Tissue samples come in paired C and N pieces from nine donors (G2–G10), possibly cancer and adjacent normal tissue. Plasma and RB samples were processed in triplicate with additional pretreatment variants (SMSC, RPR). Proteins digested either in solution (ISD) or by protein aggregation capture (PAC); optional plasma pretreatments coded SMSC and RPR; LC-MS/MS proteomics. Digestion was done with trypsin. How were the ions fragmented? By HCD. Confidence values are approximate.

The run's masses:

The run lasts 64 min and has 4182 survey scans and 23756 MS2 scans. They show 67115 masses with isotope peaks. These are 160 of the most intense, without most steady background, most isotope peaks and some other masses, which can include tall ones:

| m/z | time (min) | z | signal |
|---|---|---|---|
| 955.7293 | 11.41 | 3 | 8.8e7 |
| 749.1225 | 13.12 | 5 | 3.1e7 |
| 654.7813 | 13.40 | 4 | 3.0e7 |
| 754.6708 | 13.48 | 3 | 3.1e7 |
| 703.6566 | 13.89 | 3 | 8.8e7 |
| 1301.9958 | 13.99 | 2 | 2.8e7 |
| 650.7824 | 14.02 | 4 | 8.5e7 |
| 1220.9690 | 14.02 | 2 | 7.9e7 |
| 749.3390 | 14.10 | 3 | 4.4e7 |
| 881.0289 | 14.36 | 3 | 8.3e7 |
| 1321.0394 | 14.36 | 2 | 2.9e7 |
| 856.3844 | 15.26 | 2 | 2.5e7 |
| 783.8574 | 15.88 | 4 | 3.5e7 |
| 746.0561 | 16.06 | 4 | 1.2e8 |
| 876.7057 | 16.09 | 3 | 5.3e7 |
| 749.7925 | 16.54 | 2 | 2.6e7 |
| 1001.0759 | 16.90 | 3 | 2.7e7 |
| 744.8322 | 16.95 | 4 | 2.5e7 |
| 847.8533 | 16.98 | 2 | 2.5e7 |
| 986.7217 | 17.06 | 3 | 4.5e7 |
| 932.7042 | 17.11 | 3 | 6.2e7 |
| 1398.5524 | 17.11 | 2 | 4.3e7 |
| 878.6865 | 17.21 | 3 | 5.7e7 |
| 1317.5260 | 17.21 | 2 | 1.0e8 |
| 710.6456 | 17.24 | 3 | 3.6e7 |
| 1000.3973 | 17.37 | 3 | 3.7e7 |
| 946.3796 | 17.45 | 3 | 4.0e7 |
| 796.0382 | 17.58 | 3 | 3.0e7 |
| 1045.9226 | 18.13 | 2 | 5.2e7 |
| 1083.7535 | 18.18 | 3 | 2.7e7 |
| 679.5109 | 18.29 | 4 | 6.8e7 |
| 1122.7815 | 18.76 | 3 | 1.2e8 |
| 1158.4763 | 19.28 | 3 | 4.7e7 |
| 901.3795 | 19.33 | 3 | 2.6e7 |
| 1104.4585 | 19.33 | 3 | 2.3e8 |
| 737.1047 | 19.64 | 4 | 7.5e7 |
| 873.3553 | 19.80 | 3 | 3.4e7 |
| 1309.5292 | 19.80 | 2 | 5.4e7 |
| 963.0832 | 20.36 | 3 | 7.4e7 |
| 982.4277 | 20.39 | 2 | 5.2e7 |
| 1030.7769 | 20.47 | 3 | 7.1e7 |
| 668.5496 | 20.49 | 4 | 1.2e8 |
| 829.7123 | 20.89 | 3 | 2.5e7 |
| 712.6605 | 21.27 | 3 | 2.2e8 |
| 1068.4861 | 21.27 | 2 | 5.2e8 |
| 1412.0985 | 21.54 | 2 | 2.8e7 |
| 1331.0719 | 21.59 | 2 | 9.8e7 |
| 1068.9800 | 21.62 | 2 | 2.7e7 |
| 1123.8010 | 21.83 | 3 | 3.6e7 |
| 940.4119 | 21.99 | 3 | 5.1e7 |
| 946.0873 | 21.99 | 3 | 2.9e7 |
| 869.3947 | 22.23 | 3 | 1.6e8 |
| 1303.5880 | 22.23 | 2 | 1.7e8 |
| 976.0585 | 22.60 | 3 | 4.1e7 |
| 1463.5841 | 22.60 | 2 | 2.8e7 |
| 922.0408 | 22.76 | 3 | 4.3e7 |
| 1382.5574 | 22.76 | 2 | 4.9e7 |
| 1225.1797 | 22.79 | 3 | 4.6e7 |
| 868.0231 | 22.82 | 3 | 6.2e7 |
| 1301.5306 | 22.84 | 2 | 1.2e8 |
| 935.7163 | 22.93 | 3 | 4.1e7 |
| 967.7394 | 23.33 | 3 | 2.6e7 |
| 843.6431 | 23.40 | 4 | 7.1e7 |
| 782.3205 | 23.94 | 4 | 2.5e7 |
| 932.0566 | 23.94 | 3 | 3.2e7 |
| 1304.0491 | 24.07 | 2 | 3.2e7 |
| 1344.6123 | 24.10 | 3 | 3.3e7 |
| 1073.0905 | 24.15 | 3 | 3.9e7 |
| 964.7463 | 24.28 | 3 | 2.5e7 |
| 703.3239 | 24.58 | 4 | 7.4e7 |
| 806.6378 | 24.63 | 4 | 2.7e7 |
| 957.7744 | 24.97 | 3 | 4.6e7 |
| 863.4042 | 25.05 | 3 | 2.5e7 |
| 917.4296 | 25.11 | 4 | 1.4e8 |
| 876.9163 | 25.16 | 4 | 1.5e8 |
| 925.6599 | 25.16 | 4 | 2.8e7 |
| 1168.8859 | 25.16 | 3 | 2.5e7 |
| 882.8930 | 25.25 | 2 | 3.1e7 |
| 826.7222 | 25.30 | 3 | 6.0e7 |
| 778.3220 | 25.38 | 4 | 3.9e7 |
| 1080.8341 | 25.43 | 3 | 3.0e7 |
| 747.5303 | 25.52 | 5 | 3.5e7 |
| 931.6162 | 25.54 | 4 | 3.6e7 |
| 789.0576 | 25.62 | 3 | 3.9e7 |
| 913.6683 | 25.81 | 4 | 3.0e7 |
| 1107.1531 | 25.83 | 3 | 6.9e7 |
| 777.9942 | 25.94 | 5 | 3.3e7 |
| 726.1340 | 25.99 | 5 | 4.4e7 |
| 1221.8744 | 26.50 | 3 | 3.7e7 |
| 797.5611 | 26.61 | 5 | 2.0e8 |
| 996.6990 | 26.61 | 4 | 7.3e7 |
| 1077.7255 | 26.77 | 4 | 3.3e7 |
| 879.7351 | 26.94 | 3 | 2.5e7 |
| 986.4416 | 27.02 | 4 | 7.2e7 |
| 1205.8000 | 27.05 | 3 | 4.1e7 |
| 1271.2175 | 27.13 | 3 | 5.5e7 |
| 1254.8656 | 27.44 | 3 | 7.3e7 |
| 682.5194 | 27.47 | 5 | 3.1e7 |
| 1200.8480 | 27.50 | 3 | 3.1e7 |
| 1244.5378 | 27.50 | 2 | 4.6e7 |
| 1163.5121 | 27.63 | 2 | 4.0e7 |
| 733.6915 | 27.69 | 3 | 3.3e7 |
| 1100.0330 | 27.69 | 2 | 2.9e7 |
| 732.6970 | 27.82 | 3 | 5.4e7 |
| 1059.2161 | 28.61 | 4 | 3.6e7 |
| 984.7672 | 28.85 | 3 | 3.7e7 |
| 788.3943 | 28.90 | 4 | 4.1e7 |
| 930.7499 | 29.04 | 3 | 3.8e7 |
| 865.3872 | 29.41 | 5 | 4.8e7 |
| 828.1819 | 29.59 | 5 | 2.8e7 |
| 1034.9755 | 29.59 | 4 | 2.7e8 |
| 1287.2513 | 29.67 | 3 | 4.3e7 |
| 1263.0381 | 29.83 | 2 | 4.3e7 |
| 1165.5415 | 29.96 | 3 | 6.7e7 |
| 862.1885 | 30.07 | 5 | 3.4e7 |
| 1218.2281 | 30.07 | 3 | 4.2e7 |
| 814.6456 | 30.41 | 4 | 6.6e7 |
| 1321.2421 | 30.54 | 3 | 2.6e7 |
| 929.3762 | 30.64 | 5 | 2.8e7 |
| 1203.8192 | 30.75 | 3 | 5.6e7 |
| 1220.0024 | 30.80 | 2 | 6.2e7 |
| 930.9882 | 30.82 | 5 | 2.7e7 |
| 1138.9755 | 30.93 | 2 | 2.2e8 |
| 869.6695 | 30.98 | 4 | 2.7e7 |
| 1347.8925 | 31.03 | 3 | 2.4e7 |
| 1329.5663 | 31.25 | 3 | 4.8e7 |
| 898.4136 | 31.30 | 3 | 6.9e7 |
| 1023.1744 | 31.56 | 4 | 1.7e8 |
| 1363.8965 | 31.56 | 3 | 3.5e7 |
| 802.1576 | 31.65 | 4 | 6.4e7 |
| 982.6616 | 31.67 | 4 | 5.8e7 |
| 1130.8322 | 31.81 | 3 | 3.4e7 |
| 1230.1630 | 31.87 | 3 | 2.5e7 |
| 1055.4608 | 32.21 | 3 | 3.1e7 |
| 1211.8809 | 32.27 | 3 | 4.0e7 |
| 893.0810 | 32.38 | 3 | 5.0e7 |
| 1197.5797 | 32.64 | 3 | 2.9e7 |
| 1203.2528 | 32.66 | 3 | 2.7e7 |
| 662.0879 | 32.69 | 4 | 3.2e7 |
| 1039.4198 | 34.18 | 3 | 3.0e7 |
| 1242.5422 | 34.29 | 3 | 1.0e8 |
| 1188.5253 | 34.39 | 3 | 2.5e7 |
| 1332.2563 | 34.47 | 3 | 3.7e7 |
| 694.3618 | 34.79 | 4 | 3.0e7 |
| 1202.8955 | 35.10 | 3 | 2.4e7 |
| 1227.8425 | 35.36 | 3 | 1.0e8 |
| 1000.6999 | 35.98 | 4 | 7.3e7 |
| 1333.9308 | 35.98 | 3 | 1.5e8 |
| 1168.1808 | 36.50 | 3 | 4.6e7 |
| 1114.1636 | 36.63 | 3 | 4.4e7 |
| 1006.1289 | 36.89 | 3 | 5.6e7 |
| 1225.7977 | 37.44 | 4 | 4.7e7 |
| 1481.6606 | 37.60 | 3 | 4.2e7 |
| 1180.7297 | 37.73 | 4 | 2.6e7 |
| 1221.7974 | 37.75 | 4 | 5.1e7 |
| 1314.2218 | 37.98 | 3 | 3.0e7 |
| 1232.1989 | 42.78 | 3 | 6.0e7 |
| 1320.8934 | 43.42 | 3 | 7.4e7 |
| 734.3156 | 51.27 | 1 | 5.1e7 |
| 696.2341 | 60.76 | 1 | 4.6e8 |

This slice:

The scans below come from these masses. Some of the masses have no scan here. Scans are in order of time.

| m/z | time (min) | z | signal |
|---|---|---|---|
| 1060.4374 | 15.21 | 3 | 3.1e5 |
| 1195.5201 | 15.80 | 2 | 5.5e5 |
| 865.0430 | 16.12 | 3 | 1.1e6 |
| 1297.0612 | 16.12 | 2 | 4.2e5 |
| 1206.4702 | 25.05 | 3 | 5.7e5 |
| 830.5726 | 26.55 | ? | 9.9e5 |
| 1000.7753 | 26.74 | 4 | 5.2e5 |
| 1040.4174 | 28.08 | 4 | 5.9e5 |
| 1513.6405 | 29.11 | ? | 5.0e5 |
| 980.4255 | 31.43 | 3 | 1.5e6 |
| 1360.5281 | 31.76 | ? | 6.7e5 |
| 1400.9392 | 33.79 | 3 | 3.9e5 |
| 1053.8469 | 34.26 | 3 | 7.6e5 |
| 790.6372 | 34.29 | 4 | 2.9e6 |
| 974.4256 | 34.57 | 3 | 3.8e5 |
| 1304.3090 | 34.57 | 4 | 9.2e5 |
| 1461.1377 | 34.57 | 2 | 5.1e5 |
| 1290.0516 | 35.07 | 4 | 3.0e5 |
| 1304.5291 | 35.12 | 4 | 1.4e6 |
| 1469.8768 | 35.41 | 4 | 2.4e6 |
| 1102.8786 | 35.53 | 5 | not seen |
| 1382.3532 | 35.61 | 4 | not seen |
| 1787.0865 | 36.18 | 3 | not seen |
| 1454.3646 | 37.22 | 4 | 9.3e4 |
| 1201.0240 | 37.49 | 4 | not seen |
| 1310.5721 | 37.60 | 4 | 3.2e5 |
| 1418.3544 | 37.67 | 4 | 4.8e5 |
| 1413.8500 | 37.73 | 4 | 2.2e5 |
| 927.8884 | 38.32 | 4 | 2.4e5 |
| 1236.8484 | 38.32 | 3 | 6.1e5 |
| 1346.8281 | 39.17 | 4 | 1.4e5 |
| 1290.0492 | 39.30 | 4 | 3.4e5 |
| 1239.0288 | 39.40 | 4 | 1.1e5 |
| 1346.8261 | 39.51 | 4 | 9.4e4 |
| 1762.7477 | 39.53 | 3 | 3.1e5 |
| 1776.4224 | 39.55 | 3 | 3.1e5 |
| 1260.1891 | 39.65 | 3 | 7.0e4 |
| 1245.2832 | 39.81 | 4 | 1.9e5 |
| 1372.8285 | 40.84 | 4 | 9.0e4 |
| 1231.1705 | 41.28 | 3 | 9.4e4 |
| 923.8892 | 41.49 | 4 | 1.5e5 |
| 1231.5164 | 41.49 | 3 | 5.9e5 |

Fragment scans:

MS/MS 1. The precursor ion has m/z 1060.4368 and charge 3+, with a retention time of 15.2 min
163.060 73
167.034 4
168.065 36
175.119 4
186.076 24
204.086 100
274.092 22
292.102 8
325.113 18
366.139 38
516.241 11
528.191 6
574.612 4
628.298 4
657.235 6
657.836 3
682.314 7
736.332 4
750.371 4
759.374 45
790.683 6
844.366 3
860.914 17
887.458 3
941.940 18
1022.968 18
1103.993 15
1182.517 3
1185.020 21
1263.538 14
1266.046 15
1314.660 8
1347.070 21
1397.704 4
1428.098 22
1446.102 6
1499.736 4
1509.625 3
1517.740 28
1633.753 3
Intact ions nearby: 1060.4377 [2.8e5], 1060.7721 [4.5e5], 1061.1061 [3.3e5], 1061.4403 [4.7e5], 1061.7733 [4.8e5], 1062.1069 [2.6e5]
Annotated peaks: 168.065 is HexNAc-2H2O | 175.119 is y1 | 186.076 is HexNAc-H2O | 204.086 is HexNAc | 366.139 is HexHexNAc | 516.241 is y4 | 528.191 is Hex2HexNAc | 628.298 is Y3³⁺ | 657.836 is Y0²⁺ | 682.314 is Y4³⁺ | 736.332 is Y5³⁺ | 759.374 is Y1²⁺ | 860.914 is Y2²⁺ | 887.458 is y8 | 941.940 is Y3²⁺ | 1022.968 is Y4²⁺ | 1103.993 is Y5²⁺ | 1314.660 is Y0 | 1517.740 is Y1
Suggested sequence: EIANATAKPEDR, glycosylated (about 1865 Da of glycan, composition uncertain) (confidence 0.90)

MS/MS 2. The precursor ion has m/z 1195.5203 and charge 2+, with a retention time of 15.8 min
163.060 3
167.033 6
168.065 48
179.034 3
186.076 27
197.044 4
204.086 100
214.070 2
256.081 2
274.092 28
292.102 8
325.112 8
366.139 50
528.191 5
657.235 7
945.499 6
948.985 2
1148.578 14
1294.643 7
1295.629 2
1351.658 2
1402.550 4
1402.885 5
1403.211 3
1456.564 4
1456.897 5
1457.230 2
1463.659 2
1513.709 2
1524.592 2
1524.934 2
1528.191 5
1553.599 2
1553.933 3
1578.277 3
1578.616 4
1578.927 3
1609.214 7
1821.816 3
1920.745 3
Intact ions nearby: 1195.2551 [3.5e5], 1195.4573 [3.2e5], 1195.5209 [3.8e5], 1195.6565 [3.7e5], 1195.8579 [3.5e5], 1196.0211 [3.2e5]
Annotated peaks: none made
Suggested sequence: unknown

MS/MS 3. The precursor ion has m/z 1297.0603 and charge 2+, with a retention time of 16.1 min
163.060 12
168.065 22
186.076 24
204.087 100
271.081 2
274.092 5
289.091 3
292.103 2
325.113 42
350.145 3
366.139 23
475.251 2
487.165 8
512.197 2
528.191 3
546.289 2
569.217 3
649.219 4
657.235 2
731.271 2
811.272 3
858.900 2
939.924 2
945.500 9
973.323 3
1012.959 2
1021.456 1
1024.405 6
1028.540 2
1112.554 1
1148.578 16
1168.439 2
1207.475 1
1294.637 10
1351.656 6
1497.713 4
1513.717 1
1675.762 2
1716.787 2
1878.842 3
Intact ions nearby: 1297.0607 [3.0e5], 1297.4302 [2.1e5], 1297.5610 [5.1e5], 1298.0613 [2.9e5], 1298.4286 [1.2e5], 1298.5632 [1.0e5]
Annotated peaks: 168.065 is HexNAc-2H2O | 186.076 is HexNAc-H2O | 204.087 is HexNAc | 366.139 is HexHexNAc | 475.251 is y4 | 512.197 is HexHexNAcFuc | 528.191 is Hex2HexNAc | 546.289 is y5 | 945.500 is Y0 | 1148.578 is Y1 | 1294.637 is Y1+Fuc | 1351.656 is Y2 | 1497.713 is Y2+Fuc | 1513.717 is Y3 | 1675.762 is Y4
Suggested sequence: NATLAEQAK, glycosylated (about 1648 Da of glycan, composition uncertain) (confidence 0.90)

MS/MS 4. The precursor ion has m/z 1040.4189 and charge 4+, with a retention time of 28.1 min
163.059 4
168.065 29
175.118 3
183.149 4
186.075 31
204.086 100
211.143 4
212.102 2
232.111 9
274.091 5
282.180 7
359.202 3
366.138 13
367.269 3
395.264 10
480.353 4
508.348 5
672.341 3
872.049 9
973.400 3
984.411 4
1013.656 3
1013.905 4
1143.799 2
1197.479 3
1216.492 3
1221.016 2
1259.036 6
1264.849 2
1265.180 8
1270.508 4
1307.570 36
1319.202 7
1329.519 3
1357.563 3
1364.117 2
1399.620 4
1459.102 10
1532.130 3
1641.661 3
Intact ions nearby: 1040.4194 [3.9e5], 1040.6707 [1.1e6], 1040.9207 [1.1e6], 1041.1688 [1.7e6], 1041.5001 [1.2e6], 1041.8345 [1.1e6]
Annotated peaks: none made
Suggested sequence: none found

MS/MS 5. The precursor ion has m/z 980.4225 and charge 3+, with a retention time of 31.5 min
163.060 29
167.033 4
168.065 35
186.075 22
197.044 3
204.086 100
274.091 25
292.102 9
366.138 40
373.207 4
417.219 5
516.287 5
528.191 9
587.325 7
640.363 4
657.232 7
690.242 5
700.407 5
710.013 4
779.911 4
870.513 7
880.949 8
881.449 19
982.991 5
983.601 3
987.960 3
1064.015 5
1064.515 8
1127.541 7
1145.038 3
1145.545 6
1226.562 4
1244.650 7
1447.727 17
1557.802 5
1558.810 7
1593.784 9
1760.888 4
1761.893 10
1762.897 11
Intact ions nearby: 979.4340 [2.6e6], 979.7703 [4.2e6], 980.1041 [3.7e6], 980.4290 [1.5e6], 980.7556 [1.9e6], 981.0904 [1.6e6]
Annotated peaks: 168.065 is HexNAc-2H2O | 186.075 is HexNAc-H2O | 204.086 is HexNAc | 274.091 is NeuAc-H2O | 292.102 is NeuAc | 366.138 is HexHexNAc | 373.207 is y3 | 528.191 is Hex2HexNAc | 640.363 is y6 | 657.232 is HexHexNAcNeuAc | 987.960 is Y4²⁺ | 1244.650 is Y0 | 1447.727 is Y1 | 1593.784 is Y1+Fuc
Suggested sequence: N[Glycan:HexNAc3Hex4Fuc1NeuAc1]LTFEGPLPEK (confidence 0.90)

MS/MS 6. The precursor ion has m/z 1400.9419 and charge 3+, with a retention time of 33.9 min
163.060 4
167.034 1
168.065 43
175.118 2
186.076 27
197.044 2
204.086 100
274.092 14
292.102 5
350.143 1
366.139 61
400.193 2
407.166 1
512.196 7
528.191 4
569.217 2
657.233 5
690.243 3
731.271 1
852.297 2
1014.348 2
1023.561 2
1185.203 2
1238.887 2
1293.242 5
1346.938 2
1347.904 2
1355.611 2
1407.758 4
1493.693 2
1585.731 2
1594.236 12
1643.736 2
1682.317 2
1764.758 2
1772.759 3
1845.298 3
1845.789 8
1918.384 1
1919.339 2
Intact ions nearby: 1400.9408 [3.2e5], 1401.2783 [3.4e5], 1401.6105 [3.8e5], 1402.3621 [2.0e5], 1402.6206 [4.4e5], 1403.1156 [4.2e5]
Annotated peaks: none made
Suggested sequence: no peptide assigned

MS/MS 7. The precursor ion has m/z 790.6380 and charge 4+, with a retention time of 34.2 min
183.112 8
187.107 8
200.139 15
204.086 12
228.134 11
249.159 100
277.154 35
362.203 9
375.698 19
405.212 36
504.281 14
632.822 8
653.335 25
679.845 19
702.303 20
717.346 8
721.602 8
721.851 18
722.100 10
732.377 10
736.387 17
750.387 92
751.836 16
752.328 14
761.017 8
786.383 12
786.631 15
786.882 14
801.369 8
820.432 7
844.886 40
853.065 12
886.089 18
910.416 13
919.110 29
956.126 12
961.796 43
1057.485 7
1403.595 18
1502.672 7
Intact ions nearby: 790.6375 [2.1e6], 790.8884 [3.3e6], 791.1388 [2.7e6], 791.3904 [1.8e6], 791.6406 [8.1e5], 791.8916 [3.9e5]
Annotated peaks: 187.107 is int. SV | 200.139 is int. QV-CO | 228.134 is int. QV | 249.159 is a2 | 277.154 is b2 | 362.203 is y3 | 375.698 is y7²⁺ | 405.212 is b3 | 504.281 is b4 | 653.335 is y6 | 679.845 is b11²⁺ | 702.303 is y13²⁺ | 721.602 is y26⁴⁺ | 721.851 is y26⁴⁺ iso1 | 722.100 is y26⁴⁺ iso2 | 732.377 is y7-H2O | 736.387 is b12²⁺ | 750.387 is y7 | 751.836 is y14²⁺ | 761.017 is y21³⁺ | 786.383 is prec-NH3⁴⁺ | 786.631 is prec-NH3⁴⁺ iso1 | 786.882 is prec-NH3⁴⁺ iso2 | 801.369 is y15²⁺ | 820.432 is b14-H2O²⁺ | 844.886 is y16²⁺ | 853.065 is y23³⁺ | 886.089 is y24³⁺ | 910.416 is y8 | 919.110 is y25³⁺ | 961.796 is y26³⁺ | 1057.485 is y9 | 1403.595 is y13 | 1502.672 is y14
Suggested sequence: YIQVVYLHNNNISVVGSSDFC[Carbamidomethyl]PPGHNTK (confidence 0.99)

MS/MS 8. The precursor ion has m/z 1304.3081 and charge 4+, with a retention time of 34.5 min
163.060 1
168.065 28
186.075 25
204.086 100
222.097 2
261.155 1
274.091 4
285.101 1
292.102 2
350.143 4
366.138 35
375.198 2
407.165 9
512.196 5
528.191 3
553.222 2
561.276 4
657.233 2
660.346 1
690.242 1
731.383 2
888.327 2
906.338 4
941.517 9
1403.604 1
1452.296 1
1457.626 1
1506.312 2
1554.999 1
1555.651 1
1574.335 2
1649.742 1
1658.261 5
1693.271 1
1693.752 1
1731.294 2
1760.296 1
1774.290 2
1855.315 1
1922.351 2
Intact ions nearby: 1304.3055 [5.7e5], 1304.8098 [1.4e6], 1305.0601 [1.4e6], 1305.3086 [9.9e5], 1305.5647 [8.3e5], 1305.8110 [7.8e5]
Annotated peaks: none made
Suggested sequence: unassigned

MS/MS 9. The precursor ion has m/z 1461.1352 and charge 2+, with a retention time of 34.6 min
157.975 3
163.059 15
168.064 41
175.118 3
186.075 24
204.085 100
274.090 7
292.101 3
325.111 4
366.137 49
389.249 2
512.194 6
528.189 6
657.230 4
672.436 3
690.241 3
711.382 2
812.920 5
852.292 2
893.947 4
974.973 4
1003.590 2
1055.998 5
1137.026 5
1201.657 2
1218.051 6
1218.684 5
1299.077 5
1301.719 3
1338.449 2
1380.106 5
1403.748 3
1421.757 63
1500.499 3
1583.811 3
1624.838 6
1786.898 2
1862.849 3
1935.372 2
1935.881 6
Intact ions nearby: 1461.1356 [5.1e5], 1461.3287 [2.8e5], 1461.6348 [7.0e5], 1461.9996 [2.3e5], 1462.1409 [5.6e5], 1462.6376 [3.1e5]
Annotated peaks: 168.064 is HexNAc-2H2O | 175.118 is y1 | 186.075 is HexNAc-H2O | 204.085 is HexNAc | 366.137 is HexHexNAc | 389.249 is y3 | 528.189 is Hex2HexNAc | 672.436 is y6 | 711.382 is Y1²⁺ | 812.920 is Y2²⁺ | 893.947 is Y3²⁺ | 974.973 is Y4²⁺ | 1003.590 is y9 | 1055.998 is Y5²⁺ | 1218.684 is Y0 | 1421.757 is Y1 | 1624.838 is Y2 | 1786.898 is Y3
Suggested sequence: TNMSLGLILTR with an N-glycan of about 1703 Da, composition not settled (confidence 0.90)

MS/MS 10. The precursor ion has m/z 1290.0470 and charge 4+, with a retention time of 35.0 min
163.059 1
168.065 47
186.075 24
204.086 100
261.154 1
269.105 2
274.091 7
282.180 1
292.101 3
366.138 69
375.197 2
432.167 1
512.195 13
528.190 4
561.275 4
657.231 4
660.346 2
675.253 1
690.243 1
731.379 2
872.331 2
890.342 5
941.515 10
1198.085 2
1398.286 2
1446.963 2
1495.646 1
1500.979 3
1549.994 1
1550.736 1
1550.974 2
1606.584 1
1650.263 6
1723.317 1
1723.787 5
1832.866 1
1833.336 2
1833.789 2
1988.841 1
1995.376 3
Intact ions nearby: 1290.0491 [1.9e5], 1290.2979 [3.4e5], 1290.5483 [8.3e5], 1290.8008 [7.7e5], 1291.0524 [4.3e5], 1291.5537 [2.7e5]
Annotated peaks: none made
Suggested sequence: unknown

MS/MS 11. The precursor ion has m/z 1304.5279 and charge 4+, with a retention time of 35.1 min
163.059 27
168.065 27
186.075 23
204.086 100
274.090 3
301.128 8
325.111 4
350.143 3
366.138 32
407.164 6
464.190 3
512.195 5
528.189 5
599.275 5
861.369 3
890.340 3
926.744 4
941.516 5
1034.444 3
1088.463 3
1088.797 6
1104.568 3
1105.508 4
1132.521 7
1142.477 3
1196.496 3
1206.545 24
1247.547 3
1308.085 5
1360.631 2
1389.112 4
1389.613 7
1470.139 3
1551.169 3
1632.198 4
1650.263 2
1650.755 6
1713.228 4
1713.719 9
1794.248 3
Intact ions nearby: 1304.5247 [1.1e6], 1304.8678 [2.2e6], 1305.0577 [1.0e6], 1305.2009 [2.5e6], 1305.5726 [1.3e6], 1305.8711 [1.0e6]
Annotated peaks: none made
Suggested sequence: unidentified

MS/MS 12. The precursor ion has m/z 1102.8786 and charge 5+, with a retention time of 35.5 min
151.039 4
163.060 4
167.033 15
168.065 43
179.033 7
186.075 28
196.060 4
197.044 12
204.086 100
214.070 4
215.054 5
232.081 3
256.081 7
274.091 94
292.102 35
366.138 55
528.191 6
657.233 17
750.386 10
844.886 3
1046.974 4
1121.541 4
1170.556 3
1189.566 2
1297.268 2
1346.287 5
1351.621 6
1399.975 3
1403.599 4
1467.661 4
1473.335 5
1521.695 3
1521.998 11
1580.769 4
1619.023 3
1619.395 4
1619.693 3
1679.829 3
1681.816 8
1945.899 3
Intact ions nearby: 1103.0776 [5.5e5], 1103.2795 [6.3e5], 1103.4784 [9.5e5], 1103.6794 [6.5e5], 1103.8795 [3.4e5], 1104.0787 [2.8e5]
Annotated peaks: none made
Suggested sequence: no confident match

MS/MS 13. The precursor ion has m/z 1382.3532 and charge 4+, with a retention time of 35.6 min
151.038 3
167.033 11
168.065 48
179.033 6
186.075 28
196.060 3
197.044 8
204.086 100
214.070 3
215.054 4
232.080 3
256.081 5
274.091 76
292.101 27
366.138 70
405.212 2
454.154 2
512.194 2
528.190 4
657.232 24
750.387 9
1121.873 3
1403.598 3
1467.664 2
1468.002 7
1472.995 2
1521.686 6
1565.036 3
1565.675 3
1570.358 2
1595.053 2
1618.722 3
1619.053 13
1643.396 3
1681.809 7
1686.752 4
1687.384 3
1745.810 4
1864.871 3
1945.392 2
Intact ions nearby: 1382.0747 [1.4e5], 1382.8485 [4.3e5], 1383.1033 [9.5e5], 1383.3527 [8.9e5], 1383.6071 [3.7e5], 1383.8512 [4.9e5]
Annotated peaks: none made
Suggested sequence: none found

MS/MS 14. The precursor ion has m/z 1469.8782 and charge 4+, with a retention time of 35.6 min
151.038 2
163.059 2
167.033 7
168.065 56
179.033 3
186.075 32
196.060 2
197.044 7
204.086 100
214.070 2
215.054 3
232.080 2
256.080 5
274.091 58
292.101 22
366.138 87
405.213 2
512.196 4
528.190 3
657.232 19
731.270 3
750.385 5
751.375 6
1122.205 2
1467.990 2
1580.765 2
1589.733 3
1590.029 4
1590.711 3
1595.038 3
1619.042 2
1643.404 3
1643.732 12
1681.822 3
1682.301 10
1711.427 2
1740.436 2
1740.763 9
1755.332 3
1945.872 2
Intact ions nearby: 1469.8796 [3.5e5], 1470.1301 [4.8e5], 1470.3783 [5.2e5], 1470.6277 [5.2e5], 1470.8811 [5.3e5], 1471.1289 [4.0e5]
Annotated peaks: none made
Suggested sequence: unknown

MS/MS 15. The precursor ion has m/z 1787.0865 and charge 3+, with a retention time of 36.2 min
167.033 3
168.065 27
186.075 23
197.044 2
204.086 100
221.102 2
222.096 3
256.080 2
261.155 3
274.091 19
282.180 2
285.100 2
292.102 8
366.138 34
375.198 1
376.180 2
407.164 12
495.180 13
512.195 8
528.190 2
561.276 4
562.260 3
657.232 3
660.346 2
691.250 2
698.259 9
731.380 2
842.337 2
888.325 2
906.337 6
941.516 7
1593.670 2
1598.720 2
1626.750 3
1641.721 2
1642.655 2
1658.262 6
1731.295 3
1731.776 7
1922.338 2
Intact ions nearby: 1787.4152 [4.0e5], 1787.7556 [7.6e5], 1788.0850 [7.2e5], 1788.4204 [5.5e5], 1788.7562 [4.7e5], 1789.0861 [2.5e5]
Annotated peaks: none made
Suggested sequence: none found

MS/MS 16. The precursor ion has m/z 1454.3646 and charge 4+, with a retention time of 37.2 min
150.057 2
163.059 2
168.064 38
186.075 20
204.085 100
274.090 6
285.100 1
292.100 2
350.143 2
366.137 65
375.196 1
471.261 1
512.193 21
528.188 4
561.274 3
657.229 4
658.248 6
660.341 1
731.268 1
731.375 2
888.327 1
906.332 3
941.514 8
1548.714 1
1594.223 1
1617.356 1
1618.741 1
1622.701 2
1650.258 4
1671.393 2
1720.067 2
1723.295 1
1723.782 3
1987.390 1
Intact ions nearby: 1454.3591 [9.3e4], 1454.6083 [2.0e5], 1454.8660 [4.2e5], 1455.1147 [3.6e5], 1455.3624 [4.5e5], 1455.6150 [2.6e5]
Annotated peaks: 168.064 is HexNAc-2H2O | 186.075 is HexNAc-H2O | 204.085 is HexNAc | 274.090 is NeuAc-H2O | 285.100 is b2 | 292.100 is NeuAc | 366.137 is HexHexNAc | 375.196 is y4 | 471.261 is y9²⁺ | 512.193 is HexHexNAcFuc | 528.188 is Hex2HexNAc | 561.274 is y5 | 657.229 is HexHexNAcNeuAc | 660.341 is y6 | 731.375 is y7 | 888.327 is b7-H2O | 906.332 is b7 | 941.514 is y9 | 1548.714 is Y0²⁺ | 1650.258 is Y1²⁺
Suggested sequence: M[Oxidation]HYDQSQPPYYN[Glycan:HexNAc5Hex6Fuc1NeuAc2]VTAMNVPIAVWNGGK as its M+2 isotope (confidence 0.90)

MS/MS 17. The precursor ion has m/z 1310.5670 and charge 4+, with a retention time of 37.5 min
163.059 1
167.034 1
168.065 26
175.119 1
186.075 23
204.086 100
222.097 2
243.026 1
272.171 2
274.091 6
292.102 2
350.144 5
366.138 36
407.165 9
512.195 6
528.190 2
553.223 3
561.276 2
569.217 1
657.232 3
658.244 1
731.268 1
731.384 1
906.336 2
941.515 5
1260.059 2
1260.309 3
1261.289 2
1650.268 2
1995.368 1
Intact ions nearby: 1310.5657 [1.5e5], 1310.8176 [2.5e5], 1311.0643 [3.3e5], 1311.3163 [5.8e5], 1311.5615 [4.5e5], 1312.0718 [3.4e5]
Annotated peaks: none made
Suggested sequence: no reliable match

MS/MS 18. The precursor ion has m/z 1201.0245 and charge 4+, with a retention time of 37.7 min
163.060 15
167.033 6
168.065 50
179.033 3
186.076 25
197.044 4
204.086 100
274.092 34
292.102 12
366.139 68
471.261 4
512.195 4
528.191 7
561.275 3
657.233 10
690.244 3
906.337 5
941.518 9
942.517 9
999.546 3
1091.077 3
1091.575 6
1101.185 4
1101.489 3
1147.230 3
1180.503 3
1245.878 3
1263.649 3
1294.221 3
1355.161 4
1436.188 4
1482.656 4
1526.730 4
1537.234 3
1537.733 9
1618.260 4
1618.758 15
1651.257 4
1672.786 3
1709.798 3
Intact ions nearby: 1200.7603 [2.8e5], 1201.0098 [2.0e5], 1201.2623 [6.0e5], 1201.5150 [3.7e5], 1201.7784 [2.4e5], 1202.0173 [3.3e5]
Annotated peaks: none made
Suggested sequence: none found

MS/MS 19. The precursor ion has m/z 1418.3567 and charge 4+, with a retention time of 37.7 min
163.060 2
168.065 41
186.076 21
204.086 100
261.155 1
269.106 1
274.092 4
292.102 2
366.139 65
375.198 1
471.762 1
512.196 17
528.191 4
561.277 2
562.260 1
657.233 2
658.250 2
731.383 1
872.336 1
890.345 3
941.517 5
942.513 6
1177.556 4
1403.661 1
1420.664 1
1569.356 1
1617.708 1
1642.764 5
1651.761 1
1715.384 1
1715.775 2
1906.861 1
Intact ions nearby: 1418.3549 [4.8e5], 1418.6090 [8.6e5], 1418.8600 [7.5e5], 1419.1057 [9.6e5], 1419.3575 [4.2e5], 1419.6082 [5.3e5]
Annotated peaks: none made
Suggested sequence: no reliable match

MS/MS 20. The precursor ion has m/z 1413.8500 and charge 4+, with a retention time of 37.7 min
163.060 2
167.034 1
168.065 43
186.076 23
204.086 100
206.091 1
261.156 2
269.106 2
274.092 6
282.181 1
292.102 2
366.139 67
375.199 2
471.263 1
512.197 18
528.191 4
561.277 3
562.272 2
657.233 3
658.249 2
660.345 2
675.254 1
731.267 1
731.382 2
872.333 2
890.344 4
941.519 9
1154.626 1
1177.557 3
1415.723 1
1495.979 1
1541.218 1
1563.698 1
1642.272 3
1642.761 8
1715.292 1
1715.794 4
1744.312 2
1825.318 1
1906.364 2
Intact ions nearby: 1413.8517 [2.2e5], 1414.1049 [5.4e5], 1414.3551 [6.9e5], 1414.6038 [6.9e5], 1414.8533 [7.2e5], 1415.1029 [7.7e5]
Annotated peaks: 168.065 is HexNAc-2H2O | 186.076 is HexNAc-H2O | 204.086 is HexNAc | 261.156 is y3 | 269.106 is b2 | 274.092 is NeuAc-H2O | 282.181 is int. PIA | 292.102 is NeuAc | 366.139 is HexHexNAc | 375.199 is y4 | 471.263 is y9²⁺ | 512.197 is HexHexNAcFuc | 528.191 is Hex2HexNAc | 561.277 is y5 | 657.233 is HexHexNAcNeuAc | 660.345 is y6 | 675.254 is b5 | 731.382 is y7 | 872.333 is b7-H2O | 890.344 is b7 | 941.519 is y9 | 1154.626 is y11 | 1642.272 is Y1²⁺ | 1642.761 is Y1²⁺ iso1 | 1715.292 is Y1+Fuc²⁺ | 1715.794 is Y1+Fuc²⁺ iso1
Suggested sequence: MHYDQSQPPYYNVTAMNVPIAVWNGGK with an N-glycan of about 2571 Da, composition not settled, taking the precursor as the M+1 isotope peak (confidence 0.90)

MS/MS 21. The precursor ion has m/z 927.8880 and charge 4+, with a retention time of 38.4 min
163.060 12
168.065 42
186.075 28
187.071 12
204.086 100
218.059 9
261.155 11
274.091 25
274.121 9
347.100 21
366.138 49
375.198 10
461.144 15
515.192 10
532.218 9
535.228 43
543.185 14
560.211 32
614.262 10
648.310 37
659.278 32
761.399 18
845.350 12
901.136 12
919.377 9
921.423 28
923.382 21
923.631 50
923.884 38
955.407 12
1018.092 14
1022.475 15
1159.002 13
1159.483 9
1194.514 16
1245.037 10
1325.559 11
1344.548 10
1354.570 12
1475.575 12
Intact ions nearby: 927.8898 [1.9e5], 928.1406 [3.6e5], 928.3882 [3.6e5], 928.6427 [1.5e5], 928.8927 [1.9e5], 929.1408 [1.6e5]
Annotated peaks: 187.071 is int. GE | 218.059 is b2 | 261.155 is y2 | 274.121 is int. C[Carbamidomethyl]I | 347.100 is b3 | 375.198 is y3 | 461.144 is b4 | 532.218 is a5 | 535.228 is y4 | 543.185 is b5-NH3 | 560.211 is b5 | 648.310 is y5 | 659.278 is b6 | 761.399 is y6 | 845.350 is b8 | 921.423 is y7 | 923.382 is prec-H2O⁴⁺ | 923.631 is prec-NH3⁴⁺ | 923.884 is prec-NH3⁴⁺ iso1 | 955.407 is y24³⁺ | 1022.475 is y8 | 1159.002 is y18²⁺ | 1194.514 is y19²⁺ | 1245.037 is y20²⁺ | 1344.548 is y22-H2O²⁺
Suggested sequence: C[Carbamidomethyl]GENVVGEGTGC[Carbamidomethyl]TAM[Oxidation]DQVFHVDC[Carbamidomethyl]FTC[Carbamidomethyl]IIC[Carbamidomethyl]NNK (confidence 0.98)

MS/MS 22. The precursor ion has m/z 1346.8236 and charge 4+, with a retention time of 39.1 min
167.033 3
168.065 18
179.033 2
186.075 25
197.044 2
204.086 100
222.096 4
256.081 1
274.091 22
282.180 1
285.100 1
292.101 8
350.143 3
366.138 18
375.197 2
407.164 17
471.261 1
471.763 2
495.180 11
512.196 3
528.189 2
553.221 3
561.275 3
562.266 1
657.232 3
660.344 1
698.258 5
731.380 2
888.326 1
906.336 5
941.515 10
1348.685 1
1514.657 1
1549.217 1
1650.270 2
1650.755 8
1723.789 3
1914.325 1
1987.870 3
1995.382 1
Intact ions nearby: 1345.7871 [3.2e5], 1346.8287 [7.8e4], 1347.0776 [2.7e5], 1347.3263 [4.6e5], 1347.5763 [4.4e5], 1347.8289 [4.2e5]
Annotated peaks: none made
Suggested sequence: unidentified

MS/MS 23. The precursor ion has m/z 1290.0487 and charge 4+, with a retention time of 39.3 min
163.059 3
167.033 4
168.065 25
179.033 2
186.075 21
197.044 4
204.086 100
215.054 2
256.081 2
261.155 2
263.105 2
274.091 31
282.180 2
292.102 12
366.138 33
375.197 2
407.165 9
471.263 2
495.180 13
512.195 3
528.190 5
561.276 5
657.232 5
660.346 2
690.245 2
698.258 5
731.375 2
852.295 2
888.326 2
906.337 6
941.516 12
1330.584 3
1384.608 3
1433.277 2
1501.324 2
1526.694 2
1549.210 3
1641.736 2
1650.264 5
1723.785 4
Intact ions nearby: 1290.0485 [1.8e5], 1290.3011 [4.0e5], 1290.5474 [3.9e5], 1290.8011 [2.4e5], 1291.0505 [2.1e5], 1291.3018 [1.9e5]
Annotated peaks: none made
Suggested sequence: unidentified

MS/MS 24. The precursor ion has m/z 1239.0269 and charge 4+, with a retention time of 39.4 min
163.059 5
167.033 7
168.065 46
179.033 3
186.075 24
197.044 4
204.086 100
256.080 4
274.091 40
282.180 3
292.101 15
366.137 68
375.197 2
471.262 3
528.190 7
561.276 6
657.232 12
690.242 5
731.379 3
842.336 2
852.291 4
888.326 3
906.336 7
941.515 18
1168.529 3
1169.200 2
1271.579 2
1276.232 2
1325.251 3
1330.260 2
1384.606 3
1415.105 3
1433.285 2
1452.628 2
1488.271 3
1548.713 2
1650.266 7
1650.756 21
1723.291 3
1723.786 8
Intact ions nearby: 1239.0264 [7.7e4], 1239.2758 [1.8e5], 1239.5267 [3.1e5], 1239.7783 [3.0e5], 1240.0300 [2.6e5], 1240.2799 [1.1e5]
Annotated peaks: none made
Suggested sequence: no confident match

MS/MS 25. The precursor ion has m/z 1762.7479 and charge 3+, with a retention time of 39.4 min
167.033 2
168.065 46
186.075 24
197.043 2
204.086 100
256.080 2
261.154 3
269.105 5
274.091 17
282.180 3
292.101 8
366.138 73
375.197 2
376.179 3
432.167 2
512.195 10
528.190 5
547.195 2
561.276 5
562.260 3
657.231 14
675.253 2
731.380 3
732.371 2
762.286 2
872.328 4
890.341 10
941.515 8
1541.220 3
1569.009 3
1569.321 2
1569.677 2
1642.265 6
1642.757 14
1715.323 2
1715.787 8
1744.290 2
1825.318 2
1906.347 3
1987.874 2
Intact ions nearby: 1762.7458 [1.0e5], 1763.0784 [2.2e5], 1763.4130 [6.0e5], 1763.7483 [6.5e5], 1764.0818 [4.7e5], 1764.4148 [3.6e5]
Annotated peaks: none made
Suggested sequence: not identified

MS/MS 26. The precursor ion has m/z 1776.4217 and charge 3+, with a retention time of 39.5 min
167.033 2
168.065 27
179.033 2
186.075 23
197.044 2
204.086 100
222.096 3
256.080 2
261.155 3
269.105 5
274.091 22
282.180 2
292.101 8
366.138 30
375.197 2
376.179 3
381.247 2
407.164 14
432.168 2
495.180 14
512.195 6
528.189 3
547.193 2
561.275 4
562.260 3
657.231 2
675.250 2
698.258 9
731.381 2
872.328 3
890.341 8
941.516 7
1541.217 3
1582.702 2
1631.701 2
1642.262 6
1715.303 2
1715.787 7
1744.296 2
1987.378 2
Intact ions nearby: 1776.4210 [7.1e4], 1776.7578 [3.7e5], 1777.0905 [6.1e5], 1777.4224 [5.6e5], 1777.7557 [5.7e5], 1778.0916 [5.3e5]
Annotated peaks: none made
Suggested sequence: no confident match

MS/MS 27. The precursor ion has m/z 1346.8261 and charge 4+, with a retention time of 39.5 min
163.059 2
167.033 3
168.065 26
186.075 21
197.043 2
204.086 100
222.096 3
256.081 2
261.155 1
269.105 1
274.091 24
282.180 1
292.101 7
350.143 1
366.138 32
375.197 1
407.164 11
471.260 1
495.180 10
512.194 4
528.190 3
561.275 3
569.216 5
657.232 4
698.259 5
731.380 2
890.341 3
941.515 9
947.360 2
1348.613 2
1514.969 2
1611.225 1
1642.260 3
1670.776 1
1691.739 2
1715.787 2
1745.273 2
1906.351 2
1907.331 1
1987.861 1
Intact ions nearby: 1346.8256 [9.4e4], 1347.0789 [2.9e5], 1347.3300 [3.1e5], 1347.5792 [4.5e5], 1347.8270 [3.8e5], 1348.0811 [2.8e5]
Annotated peaks: none made
Suggested sequence: unassigned

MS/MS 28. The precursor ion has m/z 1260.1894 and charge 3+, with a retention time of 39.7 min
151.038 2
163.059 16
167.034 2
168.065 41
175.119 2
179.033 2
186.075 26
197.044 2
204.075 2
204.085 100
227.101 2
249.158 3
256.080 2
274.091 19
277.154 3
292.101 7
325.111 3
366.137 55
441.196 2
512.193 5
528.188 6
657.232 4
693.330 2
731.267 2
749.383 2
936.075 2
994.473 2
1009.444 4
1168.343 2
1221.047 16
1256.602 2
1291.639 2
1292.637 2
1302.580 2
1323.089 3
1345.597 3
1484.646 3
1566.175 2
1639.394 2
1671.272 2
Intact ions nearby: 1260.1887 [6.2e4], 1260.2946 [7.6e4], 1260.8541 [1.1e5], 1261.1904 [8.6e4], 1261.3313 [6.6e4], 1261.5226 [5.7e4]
Annotated peaks: 168.065 is HexNAc-2H2O | 175.119 is y1 | 186.075 is HexNAc-H2O | 204.085 is HexNAc | 227.101 is int. PE | 249.158 is a2 | 277.154 is b2 | 366.137 is HexHexNAc | 441.196 is int. PEVD | 528.188 is Hex2HexNAc | 693.330 is y6 | 749.383 is b6 | 936.075 is Y3³⁺ | 1221.047 is Y1²⁺ | 1484.646 is Y4²⁺
Suggested sequence: YLFPEVDMTSTNFTGLSC[Carbamidomethyl]R with an N-glycan of about 1541 Da, composition not settled (confidence 0.90)

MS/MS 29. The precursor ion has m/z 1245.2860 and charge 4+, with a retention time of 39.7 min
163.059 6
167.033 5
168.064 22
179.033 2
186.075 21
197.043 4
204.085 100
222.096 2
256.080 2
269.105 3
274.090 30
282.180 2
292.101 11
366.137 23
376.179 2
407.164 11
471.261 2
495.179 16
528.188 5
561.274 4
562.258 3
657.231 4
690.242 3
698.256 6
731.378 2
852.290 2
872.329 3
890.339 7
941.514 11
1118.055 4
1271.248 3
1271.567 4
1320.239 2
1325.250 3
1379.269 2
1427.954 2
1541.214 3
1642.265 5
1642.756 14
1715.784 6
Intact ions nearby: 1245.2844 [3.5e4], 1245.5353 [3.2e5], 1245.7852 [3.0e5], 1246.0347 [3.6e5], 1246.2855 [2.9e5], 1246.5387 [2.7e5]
Annotated peaks: none made
Suggested sequence: none found

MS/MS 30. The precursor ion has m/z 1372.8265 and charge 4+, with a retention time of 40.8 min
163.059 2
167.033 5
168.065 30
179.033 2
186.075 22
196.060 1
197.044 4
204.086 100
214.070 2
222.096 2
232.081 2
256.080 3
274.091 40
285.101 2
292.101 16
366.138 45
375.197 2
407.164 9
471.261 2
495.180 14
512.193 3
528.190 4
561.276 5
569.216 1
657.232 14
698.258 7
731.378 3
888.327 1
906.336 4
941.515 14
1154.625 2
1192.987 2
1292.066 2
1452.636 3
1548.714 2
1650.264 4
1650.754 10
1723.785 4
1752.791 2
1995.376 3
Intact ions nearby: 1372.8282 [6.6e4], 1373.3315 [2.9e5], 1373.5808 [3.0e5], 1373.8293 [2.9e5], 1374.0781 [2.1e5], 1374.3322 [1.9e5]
Annotated peaks: 168.065 is HexNAc-2H2O | 186.075 is HexNAc-H2O | 204.086 is HexNAc | 274.091 is NeuAc-H2O | 285.101 is b2 | 292.101 is NeuAc | 366.138 is HexHexNAc | 375.197 is y4 | 471.261 is y9²⁺ | 512.193 is HexHexNAcFuc | 528.190 is Hex2HexNAc | 561.276 is y5 | 657.232 is HexHexNAcNeuAc | 731.378 is y7 | 888.327 is b7-H2O | 906.336 is b7 | 941.515 is y9 | 1154.625 is y11 | 1548.714 is Y0²⁺ | 1650.264 is Y1²⁺ | 1650.754 is Y1²⁺ iso1
Suggested sequence: M[Oxidation]HYDQSQPPYYN[Glycan:HexNAc5Hex4Fuc1NeuAc2]VTAMNVPIAVWNGGK (confidence 0.90)

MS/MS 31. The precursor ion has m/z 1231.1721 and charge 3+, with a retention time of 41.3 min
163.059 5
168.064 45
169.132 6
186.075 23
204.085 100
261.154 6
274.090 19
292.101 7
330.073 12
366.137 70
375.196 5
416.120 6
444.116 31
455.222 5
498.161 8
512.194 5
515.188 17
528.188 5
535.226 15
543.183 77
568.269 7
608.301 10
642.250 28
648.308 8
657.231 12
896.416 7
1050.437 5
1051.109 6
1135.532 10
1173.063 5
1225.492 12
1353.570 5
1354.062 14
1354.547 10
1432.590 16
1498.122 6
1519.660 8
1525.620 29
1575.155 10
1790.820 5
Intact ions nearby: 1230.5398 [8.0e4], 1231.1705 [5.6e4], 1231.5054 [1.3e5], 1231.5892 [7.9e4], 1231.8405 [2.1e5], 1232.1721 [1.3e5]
Annotated peaks: 261.154 is y2 | 330.073 is b3 | 375.196 is y3 | 416.120 is a4 | 444.116 is b4 | 515.188 is a5 | 535.226 is y4 | 543.183 is b5 | 642.250 is b6 | 648.308 is y5 | 1225.492 is prec-NH3³⁺ | 1432.590 is y24²⁺ | 1525.620 is y26²⁺ | 1575.155 is y27²⁺
Suggested sequence: C[Pyro-carbamidomethyl]GENVVGEGTGC[Carbamidomethyl]TAM[Oxidation]DQVFHVDC[Carbamidomethyl]FTC[Carbamidomethyl]IIC[Carbamidomethyl]NNK (confidence 0.35) or other (confidence 0.65)

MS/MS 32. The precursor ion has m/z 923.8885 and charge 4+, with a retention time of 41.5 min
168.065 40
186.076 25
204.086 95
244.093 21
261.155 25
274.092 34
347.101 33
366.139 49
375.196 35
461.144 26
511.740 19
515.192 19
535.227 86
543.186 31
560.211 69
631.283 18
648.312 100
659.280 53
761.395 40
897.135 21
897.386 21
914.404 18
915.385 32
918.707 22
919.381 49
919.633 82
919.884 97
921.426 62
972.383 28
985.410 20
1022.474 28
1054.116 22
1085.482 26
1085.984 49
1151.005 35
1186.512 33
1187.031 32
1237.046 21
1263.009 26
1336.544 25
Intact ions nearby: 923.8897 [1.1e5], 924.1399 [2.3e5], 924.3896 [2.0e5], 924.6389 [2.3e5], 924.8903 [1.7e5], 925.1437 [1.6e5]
Compared with scan 21, this peptide measures about 16.00 Da lighter. Recurring here: that scan's b6, y2, y3, y4, y5, y6, y7 and y8. Moved by the same mass, divided by the ion's charge: that scan's y18²⁺ to 1151.005, y19²⁺ to 1186.512, y20²⁺ to 1237.046.
Annotated peaks: 244.093 is int. EN | 261.155 is y2 | 347.101 is b3 | 375.196 is y3 | 461.144 is b4 | 511.740 is y8²⁺ | 535.227 is y4 | 543.186 is b5-NH3 | 560.211 is b5 | 631.283 is y5-NH3 | 648.312 is y5 | 659.280 is b6 | 761.395 is y6 | 897.386 is y22³⁺ | 914.404 is y14²⁺ | 919.381 is prec-H2O⁴⁺ | 919.633 is prec-NH3⁴⁺ | 919.884 is prec-NH3⁴⁺ iso1 | 921.426 is y7 | 985.410 is b10-H2O | 1022.474 is y8 | 1085.482 is y17²⁺ | 1085.984 is y17²⁺ iso1 | 1151.005 is y18²⁺ | 1186.512 is y19²⁺ | 1237.046 is y20²⁺
Suggested sequence: C[Carbamidomethyl]GENVVGEGTGC[Carbamidomethyl]TAMDQVFHVDC[Carbamidomethyl]FTC[Carbamidomethyl]IIC[Carbamidomethyl]NNK (confidence 0.99)

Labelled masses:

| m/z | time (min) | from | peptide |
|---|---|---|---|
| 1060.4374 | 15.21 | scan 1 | EIANATAKPEDR carrying about 1865 Da of N-glycan of unsettled composition |
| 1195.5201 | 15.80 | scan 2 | unlabelled |
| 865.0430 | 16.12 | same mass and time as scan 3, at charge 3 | NATLAEQAK plus an N-glycan near 1648 Da; its composition is open |
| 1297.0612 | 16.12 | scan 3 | NATLAEQAK with an N-glycan of about 1648 Da, composition not settled |
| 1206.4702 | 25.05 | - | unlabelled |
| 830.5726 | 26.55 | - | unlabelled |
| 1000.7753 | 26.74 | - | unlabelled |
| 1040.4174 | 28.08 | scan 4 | unlabelled |
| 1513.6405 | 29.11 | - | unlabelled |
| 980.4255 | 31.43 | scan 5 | N[Glycan:HexNAc3Hex4Fuc1NeuAc1]LTFEGPLPEK |
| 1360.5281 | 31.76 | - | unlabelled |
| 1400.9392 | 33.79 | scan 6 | unlabelled |
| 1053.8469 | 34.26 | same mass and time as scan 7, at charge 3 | YIQVVYLHNNNISVVGSSDFC[Carbamidomethyl]PPGHNTK |
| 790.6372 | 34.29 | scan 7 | YIQVVYLHNNNISVVGSSDFC[Carbamidomethyl]PPGHNTK |
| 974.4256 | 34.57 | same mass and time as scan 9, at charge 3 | TNMSLGLILTR plus an N-glycan near 1703 Da; its composition is open |
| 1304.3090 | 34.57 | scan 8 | unlabelled |
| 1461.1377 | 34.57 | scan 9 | TNMSLGLILTR carrying about 1703 Da of N-glycan of unsettled composition |
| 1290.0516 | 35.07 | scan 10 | unlabelled |
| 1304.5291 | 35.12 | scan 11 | unlabelled |
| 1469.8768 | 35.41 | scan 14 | unlabelled |
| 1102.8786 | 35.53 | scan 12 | unlabelled |
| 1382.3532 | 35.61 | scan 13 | unlabelled |
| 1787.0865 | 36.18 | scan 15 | unlabelled |
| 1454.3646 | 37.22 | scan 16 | M[Oxidation]HYDQSQPPYYN[Glycan:HexNAc5Hex6Fuc1NeuAc2]VTAMNVPIAVWNGGK as its M+2 isotope |
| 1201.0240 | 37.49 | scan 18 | unlabelled |
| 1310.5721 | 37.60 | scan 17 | unlabelled |
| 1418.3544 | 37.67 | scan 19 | unlabelled |
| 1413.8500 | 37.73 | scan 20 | MHYDQSQPPYYNVTAMNVPIAVWNGGK, glycosylated (about 2571 Da of glycan, composition uncertain), taking the precursor as the M+1 isotope peak |
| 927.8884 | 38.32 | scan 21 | C[Carbamidomethyl]GENVVGEGTGC[Carbamidomethyl]TAM[Oxidation]DQVFHVDC[Carbamidomethyl]FTC[Carbamidomethyl]IIC[Carbamidomethyl]NNK |
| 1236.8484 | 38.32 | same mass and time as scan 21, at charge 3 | C[Carbamidomethyl]GENVVGEGTGC[Carbamidomethyl]TAM[Oxidation]DQVFHVDC[Carbamidomethyl]FTC[Carbamidomethyl]IIC[Carbamidomethyl]NNK |
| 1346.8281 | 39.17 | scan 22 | unlabelled |
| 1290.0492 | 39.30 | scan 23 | unlabelled |
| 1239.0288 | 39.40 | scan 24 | unlabelled |
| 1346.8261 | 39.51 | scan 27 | unlabelled |
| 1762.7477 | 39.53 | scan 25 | unlabelled |
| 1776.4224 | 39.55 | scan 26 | unlabelled |
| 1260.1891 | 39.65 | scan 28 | YLFPEVDMTSTNFTGLSC[Carbamidomethyl]R, glycosylated (about 1541 Da of glycan, composition uncertain) |
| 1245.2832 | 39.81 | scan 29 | unlabelled |
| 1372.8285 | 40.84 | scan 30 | M[Oxidation]HYDQSQPPYYN[Glycan:HexNAc5Hex4Fuc1NeuAc2]VTAMNVPIAVWNGGK |
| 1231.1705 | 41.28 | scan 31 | C[Pyro-carbamidomethyl]GENVVGEGTGC[Carbamidomethyl]TAM[Oxidation]DQVFHVDC[Carbamidomethyl]FTC[Carbamidomethyl]IIC[Carbamidomethyl]NNK (only a guess) |
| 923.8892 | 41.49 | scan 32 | C[Carbamidomethyl]GENVVGEGTGC[Carbamidomethyl]TAMDQVFHVDC[Carbamidomethyl]FTC[Carbamidomethyl]IIC[Carbamidomethyl]NNK |
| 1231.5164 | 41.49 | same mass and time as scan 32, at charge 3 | C[Carbamidomethyl]GENVVGEGTGC[Carbamidomethyl]TAMDQVFHVDC[Carbamidomethyl]FTC[Carbamidomethyl]IIC[Carbamidomethyl]NNK |